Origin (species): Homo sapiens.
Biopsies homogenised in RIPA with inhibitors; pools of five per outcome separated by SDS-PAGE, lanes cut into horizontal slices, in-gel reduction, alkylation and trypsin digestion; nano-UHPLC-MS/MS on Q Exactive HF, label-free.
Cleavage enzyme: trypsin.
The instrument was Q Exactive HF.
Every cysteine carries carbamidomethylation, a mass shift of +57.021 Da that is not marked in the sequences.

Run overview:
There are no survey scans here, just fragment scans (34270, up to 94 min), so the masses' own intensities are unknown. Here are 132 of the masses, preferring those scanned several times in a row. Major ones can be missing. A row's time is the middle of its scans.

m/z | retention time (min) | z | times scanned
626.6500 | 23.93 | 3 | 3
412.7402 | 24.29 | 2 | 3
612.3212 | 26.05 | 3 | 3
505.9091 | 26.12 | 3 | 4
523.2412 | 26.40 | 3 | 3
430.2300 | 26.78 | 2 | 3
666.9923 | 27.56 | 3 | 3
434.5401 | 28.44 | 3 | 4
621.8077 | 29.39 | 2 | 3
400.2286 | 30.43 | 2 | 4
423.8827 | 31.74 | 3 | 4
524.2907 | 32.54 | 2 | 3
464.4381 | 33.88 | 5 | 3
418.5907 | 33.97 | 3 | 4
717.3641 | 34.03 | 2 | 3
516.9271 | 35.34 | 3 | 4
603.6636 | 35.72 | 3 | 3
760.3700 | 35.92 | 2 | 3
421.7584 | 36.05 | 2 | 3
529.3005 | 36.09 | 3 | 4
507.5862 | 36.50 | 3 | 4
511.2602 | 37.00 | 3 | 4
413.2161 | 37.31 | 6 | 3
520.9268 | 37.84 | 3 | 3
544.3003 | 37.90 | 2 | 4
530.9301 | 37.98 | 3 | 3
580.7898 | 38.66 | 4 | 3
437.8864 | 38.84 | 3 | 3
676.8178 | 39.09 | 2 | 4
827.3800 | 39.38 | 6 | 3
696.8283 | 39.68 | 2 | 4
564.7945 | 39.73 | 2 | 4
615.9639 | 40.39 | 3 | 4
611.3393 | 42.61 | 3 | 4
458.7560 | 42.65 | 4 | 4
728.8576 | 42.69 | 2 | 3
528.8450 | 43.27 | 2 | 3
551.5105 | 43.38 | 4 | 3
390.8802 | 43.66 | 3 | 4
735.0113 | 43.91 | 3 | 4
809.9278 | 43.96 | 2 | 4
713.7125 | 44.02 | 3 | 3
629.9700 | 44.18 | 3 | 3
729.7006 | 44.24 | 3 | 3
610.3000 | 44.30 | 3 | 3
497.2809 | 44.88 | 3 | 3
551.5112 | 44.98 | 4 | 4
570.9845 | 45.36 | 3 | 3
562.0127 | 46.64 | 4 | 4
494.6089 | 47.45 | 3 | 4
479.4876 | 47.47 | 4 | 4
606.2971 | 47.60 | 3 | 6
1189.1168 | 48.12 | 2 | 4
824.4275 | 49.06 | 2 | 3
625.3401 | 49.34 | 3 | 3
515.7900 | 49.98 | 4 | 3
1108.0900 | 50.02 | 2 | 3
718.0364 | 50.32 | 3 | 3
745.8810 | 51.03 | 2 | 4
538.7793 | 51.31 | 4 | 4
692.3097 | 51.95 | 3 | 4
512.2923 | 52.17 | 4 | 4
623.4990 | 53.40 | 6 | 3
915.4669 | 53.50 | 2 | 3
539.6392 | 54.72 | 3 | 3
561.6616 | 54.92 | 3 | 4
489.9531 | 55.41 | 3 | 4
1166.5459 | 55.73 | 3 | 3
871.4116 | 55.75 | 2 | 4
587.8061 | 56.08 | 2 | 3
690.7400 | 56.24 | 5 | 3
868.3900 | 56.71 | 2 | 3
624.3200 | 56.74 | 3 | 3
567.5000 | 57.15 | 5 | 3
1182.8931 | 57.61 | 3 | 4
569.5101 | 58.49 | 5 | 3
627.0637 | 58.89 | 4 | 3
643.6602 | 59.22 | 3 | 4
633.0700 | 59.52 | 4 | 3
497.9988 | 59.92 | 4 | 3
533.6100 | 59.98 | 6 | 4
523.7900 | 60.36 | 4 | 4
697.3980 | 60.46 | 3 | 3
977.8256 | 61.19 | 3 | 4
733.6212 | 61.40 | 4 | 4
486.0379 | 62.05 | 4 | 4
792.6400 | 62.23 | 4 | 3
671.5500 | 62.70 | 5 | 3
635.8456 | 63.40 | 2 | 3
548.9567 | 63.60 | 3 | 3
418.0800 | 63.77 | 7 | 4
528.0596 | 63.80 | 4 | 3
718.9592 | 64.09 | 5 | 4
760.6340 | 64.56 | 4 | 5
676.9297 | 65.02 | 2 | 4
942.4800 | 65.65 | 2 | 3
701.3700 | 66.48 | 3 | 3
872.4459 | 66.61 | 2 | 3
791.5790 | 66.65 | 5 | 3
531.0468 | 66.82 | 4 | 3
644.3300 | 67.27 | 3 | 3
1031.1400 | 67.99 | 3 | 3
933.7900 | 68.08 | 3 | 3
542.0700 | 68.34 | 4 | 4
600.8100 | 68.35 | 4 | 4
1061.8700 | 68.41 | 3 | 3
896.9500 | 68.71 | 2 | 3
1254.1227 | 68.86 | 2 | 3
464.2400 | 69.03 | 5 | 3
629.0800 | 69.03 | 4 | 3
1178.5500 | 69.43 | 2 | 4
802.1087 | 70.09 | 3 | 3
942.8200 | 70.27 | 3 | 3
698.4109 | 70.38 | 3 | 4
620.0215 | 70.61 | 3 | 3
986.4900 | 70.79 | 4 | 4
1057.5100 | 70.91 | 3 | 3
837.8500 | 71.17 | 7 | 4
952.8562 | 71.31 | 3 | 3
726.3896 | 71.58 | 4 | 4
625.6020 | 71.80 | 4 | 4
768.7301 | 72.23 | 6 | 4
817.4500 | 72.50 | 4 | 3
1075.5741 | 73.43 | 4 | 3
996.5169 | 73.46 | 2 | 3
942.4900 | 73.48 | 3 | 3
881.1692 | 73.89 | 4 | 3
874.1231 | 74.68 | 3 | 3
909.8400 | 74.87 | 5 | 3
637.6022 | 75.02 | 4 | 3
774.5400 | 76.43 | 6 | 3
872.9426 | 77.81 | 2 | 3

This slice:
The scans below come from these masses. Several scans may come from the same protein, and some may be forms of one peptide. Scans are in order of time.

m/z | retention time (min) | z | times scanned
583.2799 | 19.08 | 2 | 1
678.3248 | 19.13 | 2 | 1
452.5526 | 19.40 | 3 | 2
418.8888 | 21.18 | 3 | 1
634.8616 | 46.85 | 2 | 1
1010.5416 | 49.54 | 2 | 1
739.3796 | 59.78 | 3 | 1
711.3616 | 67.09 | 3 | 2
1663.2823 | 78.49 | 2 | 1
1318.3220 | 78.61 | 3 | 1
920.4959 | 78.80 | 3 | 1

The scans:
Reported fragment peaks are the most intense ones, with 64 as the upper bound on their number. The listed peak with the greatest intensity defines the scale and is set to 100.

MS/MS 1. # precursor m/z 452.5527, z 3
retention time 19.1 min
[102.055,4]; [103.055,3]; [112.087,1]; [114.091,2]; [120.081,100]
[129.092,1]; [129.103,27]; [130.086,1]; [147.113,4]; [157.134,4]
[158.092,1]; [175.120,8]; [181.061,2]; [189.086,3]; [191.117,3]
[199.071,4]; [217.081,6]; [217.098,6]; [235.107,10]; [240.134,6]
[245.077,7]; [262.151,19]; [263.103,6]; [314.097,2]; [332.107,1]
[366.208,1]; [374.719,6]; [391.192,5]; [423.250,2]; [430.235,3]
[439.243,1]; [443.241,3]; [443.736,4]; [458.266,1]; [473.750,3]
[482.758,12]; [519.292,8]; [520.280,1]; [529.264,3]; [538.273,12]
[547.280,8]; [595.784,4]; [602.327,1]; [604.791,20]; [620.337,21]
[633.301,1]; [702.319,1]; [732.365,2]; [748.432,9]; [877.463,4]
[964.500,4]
Best candidate: FDESEKTKESR 0.99
From: Endoplasmin (HSP90B1, P14625)
Assignments:
  102.055 imm E
  112.087 imm R-NH3
  120.081 imm F
  158.092 y1-NH3
  175.120 y1
  189.086 internal-ES-CO
  199.071 internal-ES-H2O
  217.081 internal-ES
  235.107 a2
  245.077 internal-DE
  262.151 y2
  263.103 b2
  314.097 internal-DES-H2O
  332.107 internal-DES
  366.208 y6-NH3++
  374.719 y6++
  391.192 y3
  430.235 y7-H2O++
  439.243 y7++
  473.750 y8-H2O++
  482.758 y8++
  519.292 y4
  538.273 y9-H2O++
  547.280 y9++
  595.784 y10-H2O++
  602.327 y5-H2O
  604.791 y10++
  620.337 y5
  748.432 y6
  877.463 y7
  964.500 y8

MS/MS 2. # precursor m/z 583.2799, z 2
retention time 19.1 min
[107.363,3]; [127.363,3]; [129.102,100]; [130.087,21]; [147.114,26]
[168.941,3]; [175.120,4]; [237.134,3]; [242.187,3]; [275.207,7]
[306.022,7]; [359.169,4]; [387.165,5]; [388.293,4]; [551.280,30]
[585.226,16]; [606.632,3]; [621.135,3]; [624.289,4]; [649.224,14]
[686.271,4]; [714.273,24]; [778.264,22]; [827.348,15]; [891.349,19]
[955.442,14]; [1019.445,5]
Best candidate: DRDM(ox)DELKK 0.99
From: Sodium/potassium-transporting ATPase subunit alpha-1 (ATP1A1, P05023)
Assignments:
  129.102 y1-H2O
  130.087 y1-NH3
  147.114 y1
  275.207 y2
  359.169 a3
  387.165 b3
  388.293 y3
  551.280 precursor-CH4SO++
  585.226 b5-CH4SO
  649.224 b5
  714.273 b6-CH4SO
  778.264 b6
  827.348 b7-CH4SO
  891.349 b7
  955.442 b8-CH4SO
  1019.445 b8

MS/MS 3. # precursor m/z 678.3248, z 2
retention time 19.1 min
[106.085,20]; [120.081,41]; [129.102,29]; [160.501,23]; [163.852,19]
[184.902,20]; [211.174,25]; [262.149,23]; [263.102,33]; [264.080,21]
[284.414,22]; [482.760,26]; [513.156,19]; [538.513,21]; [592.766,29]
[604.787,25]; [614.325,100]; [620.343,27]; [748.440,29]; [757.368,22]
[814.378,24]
The same neutral mass as scan 1, at another charge and at about the same time. Shared peaks include that scan's b2, y2, y5, y6, y8++ and y10++.
Best candidate: FDESEKTKESR 0.99
From: Endoplasmin (HSP90B1, P14625)
Assignments:
  120.081 imm F
  262.149 y2
  263.102 b2
  482.760 y8++
  604.787 y10++
  620.343 y5
  748.440 y6

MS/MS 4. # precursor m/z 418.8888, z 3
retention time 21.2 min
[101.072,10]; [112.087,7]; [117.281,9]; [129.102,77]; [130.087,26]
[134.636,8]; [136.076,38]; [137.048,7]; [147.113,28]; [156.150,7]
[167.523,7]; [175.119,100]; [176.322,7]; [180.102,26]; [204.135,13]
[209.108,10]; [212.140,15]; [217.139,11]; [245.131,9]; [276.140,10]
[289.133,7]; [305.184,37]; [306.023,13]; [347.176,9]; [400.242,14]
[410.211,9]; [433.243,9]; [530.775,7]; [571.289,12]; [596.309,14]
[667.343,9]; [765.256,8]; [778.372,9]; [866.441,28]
Best candidate: IM(ox)KAQAYQTGK 0.99
From: Endoplasmin (HSP90B1, P14625) (or a close relative)
Assignments:
  101.072 imm Q
  129.102 y1-H2O
  130.087 y1-NH3
  136.076 imm Y
  147.113 y1
  204.135 y2
  305.184 y3
  347.176 internal-M(ox)KA
  433.243 y4
  571.289 y10++
  596.309 y5
  667.343 y6
  778.372 y7-NH3
  866.441 y8

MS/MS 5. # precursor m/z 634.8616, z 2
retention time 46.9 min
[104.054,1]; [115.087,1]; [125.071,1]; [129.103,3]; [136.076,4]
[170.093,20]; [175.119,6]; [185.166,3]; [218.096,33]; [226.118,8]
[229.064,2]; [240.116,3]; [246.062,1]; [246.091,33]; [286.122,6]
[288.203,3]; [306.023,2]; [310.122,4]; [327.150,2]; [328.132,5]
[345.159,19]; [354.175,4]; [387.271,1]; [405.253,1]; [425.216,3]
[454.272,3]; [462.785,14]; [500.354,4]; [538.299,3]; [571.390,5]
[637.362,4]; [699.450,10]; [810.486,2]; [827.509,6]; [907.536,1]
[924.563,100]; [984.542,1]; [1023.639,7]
Best candidate: NMVPQQALVIR 0.99
From: Sodium/potassium-transporting ATPase subunit alpha-1 (ATP1A1, P05023) (or a close relative)
Assignments:
  104.054 imm M
  175.119 y1
  218.096 a2
  226.118 internal-PQ
  229.064 b2-NH3
  246.091 b2
  288.203 y2
  327.150 b3-H2O
  328.132 b3-NH3
  345.159 b3
  354.175 internal-PQQ
  387.271 y3
  425.216 internal-PQQA
  454.272 y8-NH3++
  462.785 y8++
  500.354 y4
  538.299 internal-PQQAL
  571.390 y5
  699.450 y6
  810.486 y7-NH3
  827.509 y7
  907.536 y8-NH3
  924.563 y8
  1023.639 y9

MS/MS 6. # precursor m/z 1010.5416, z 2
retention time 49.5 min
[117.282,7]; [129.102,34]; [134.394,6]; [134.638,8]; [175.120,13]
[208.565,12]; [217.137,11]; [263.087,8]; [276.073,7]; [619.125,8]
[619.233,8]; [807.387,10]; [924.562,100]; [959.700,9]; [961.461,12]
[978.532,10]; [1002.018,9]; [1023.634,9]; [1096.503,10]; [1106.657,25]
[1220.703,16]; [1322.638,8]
Best candidate: IMESFKNM(ox)VPQQALVIR 0.40; or IM(ox)ESFKNMVPQQALVIR 0.20
From: Sodium/potassium-transporting ATPase subunit alpha-1 (ATP1A1, P05023) (or a close relative), if the peptide is right
Assignments, taking the likeliest candidate:
  175.120 y1
  217.137 a2
  924.562 y8
  1002.018 precursor-NH3++
  1023.634 y9
  1096.503 b9
  1220.703 y11-CH4SO

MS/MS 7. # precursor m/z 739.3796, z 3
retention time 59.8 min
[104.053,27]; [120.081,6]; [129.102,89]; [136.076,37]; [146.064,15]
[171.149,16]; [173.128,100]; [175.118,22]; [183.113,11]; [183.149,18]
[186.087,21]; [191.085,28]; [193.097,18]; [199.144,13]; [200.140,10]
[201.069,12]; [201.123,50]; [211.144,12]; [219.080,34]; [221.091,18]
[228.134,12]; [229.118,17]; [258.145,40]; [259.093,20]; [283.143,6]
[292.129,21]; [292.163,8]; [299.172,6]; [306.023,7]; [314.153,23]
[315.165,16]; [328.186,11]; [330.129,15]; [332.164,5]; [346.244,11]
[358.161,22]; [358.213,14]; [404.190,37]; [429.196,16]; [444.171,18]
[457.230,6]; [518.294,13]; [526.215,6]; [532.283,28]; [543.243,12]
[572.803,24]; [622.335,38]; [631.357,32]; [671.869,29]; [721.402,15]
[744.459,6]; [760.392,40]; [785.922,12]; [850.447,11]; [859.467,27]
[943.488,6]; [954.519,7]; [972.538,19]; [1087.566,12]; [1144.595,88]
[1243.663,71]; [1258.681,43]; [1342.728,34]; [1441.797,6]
Best candidate: MSINAEEVVVGDLVEVKGGDR 0.99
From: Sodium/potassium-transporting ATPase subunit alpha-1 (ATP1A1, P05023)
Assignments:
  104.053 imm M
  171.149 internal-VV-CO
  173.128 internal-SI-CO
  175.118 y1
  183.113 internal-SI-H2O
  186.087 internal-NA
  191.085 a2
  199.144 internal-VV
  200.140 internal-IN-CO
  201.069 b2-H2O
  201.123 internal-SI
  219.080 b2
  228.134 internal-IN
  229.118 internal-EV
  259.093 internal-EE
  299.172 internal-INA
  314.153 b3-H2O
  315.165 internal-SIN
  328.186 internal-EVV
  330.129 internal-AEE
  332.164 b3
  358.161 internal-EEV
  404.190 y4
  429.196 internal-AEEV
  444.171 internal-NAEE
  457.230 internal-EEVV
  532.283 y5
  572.803 y11++
  622.335 y12++
  631.357 y6
  671.869 y13++
  721.402 y14++
  760.392 y7
  785.922 y15++
  850.447 y16++
  859.467 y8
  972.538 y9
  1087.566 y10
  1144.595 y11
  1243.663 y12
  1342.728 y13
  1441.797 y14

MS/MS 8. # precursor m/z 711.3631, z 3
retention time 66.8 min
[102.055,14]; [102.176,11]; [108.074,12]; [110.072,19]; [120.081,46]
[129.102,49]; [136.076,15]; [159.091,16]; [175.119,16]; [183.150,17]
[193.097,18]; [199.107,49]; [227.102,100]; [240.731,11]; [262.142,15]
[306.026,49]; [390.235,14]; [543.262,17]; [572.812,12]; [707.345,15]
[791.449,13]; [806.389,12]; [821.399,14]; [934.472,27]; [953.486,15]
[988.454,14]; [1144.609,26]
Best candidate: (+26)-EAVEKEFEPLLNWMKDK 0.85
From: Endoplasmin (HSP90B1, P14625)
Assignments:
  102.055 imm E
  120.081 imm F
  129.102 y1-H2O
  159.091 imm W
  199.107 a2
  227.102 b2
  262.142 y2
  390.235 y3
  543.262 b9++
  572.812 y9++
  707.345 y5
  821.399 y6
  934.472 y7
  953.486 y15++
  988.454 b8
  1144.609 y9

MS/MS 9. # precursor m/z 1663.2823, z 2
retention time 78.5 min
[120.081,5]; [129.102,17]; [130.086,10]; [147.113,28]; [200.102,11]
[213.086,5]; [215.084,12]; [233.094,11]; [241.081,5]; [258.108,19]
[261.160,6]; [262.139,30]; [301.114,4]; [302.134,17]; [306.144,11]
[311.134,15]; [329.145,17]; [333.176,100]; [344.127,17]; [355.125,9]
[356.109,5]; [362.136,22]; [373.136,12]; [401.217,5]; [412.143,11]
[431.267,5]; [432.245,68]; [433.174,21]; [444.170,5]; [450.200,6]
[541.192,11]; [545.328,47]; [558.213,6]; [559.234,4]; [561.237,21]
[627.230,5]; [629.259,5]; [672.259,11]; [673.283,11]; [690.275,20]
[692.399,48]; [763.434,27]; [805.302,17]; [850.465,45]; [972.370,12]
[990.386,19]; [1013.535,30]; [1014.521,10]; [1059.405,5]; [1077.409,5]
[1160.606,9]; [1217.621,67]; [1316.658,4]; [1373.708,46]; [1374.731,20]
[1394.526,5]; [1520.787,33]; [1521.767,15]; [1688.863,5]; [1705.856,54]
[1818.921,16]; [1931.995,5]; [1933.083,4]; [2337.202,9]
Best candidate: MTEAQEDGQSTSELIGQFGVGFYSAFLVADK 0.99
From: Endoplasmin (HSP90B1, P14625)
Assignments:
  120.081 imm F
  129.102 y1-H2O
  130.086 y1-NH3
  147.113 y1
  200.102 internal-AQ
  215.084 b2-H2O
  233.094 b2
  258.108 internal-QE
  261.160 internal-FL
  262.139 y2
  301.114 internal-DGQ
  302.134 internal-TEA
  306.144 internal-SAF
  311.134 internal-EAQ-H2O
  329.145 internal-EAQ
  333.176 y3
  344.127 b3-H2O
  355.125 internal-QED-H2O
  362.136 b3
  373.136 internal-QED
  431.267 internal-AFLV
  432.245 y4
  433.174 b4
  444.170 internal-AQED
  545.328 y5
  561.237 b5
  672.259 b6-H2O
  690.275 b6
  692.399 y6
  763.434 y7
  805.302 b7
  850.465 y8
  972.370 b9-H2O
  990.386 b9
  1013.535 y9
  1059.405 b10-H2O
  1077.409 b10
  1160.606 y10
  1217.621 y11
  1373.708 y13
  1394.526 b13
  1520.787 y14
  1705.856 y16
  1818.921 y17

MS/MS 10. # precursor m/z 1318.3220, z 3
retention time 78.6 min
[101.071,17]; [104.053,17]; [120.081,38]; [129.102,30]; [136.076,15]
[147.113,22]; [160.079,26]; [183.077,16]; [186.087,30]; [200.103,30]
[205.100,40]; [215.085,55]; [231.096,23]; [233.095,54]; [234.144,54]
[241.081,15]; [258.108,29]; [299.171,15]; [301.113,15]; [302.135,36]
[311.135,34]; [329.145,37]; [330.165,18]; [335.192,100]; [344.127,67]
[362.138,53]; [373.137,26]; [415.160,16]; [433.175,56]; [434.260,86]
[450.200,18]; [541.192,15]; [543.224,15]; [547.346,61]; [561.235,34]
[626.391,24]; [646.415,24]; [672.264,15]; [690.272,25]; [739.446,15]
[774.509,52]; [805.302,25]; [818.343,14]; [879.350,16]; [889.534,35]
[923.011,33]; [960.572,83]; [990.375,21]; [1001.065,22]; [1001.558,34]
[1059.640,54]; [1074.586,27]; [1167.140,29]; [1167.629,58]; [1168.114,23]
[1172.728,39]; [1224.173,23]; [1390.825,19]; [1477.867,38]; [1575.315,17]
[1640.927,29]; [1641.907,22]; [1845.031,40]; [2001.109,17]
Against scan 9, this peptide measures about 627.39 Da heavier. Recurring here: that scan's b2, b3, b4, b5, b6, b7, b9 and y1. Shifted by that mass: scan 9's y2 to 889.534 (y8 here), y3 to 960.572 (y9 here), y4 to 1059.640 (y10 here), y5 to 1172.728 (y11 here), y7 to 1390.825 (y13 here).
Best candidate: MTEAQEDGQSTSELIGQFGVGFYSAFLVADKVIVTSK 0.99
From: Endoplasmin (HSP90B1, P14625)
Assignments:
  101.071 imm Q
  104.053 imm M
  120.081 imm F
  129.102 y1-H2O
  136.076 imm Y
  147.113 y1
  186.087 internal-GQ
  200.103 internal-AQ
  205.100 a2
  215.085 b2-H2O
  231.096 internal-TE
  233.095 b2
  234.144 y2
  258.108 internal-QE
  299.171 internal-IGQ
  301.113 internal-DGQ
  302.135 internal-TEA
  311.135 internal-EAQ-H2O
  329.145 internal-EAQ
  330.165 internal-SEL
  335.192 y3
  344.127 b3-H2O
  362.138 b3
  373.137 internal-QED
  415.160 b4-H2O
  433.175 b4
  434.260 y4
  543.224 b5-H2O
  547.346 y5
  561.235 b5
  646.415 y6
  672.264 b6-H2O
  690.272 b6
  774.509 y7
  805.302 b7
  889.534 y8
  923.011 y17++
  960.572 y9
  990.375 b9
  1001.065 y19++
  1001.558 y19++ iso1
  1059.640 y10
  1074.586 y20++
  1167.140 y22++
  1172.728 y11
  1390.825 y13
  1477.867 y14
  1640.927 y15
  1845.031 y17
  2001.109 y19

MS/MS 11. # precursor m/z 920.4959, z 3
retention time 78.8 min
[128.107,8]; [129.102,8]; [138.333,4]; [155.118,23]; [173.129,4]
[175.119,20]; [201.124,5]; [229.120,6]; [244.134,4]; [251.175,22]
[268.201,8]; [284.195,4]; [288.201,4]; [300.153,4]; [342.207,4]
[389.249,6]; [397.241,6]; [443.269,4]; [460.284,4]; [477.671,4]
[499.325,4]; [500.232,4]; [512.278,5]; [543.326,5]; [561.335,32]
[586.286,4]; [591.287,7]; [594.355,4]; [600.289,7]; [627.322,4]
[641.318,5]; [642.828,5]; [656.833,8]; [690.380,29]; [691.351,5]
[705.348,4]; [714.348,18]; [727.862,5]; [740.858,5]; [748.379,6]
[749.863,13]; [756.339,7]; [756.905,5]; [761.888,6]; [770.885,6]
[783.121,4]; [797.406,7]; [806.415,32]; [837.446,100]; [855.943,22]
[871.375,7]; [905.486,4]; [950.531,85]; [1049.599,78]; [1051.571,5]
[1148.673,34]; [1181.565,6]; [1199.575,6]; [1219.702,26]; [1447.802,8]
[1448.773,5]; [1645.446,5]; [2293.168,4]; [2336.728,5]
Best candidate: (+26)-IKEDEDDKTVLDLAVVLFETATLR 0.85
From: Endoplasmin (HSP90B1, P14625)
Assignments:
  173.129 internal-TV-CO
  175.119 y1
  201.124 internal-TV
  229.120 internal-LD
  251.175 b2-NH3
  268.201 b2
  284.195 internal-LAV
  288.201 y2
  300.153 internal-DLA
  389.249 y3
  397.241 b3
  443.269 y4-NH3
  460.284 y4
  500.232 b8++
  512.278 b4
  543.326 y5-H2O
  561.335 y5
  591.287 b10-H2O++
  600.289 b10++
  641.318 b5
  656.833 b11++
  690.380 y6
  705.348 b12-H2O++
  714.348 b12++
  756.339 b6
  761.888 b13-H2O++
  770.885 b13++
  797.406 b14-H2O++
  806.415 b14++
  837.446 y7
  855.943 b15++
  871.375 b7
  905.486 b16++
  950.531 y8
  1049.599 y9
  1051.571 y19-NH3++
  1148.673 y10
  1181.565 b10-H2O
  1199.575 b10
  1219.702 y11
  1447.802 y13

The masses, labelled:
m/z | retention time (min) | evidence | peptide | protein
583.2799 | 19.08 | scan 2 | DRDM(ox)DELKK | ATP1A1
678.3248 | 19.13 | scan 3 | FDESEKTKESR | HSP90B1
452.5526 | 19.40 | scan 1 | FDESEKTKESR | HSP90B1
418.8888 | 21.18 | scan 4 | IM(ox)KAQAYQTGK | HSP90B1 (or a close relative)
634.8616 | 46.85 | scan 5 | NMVPQQALVIR | ATP1A1 (or a close relative)
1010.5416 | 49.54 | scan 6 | IMESFKNM(ox)VPQQALVIR (only a guess) | ATP1A1 (or a close relative), if the peptide is right
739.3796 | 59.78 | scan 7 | MSINAEEVVVGDLVEVKGGDR | ATP1A1
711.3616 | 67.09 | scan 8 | (+26)-EAVEKEFEPLLNWMKDK | HSP90B1
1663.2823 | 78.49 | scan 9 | MTEAQEDGQSTSELIGQFGVGFYSAFLVADK | HSP90B1
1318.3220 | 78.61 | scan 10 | MTEAQEDGQSTSELIGQFGVGFYSAFLVADKVIVTSK | HSP90B1
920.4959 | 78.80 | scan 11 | (+26)-IKEDEDDKTVLDLAVVLFETATLR | HSP90B1

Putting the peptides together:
- Scans 1, 3, 4, 8, 9, 10 and 11: 6 peptides of Endoplasmin (HSP90B1, P14625). These scans cover residues 178-214, 598-625, 661-671 and 701-724 of its 803 residues. 1 of the peptides could also come from a close relative.
- Scans 2, 5 and 7: 3 peptides of Sodium/potassium-transporting ATPase subunit alpha-1 (ATP1A1, P05023). These scans cover residues 29-37, 163-173 and 178-198 of its 1023 residues. 1 of the peptides could also come from a close relative. Scan 6 may belong here too.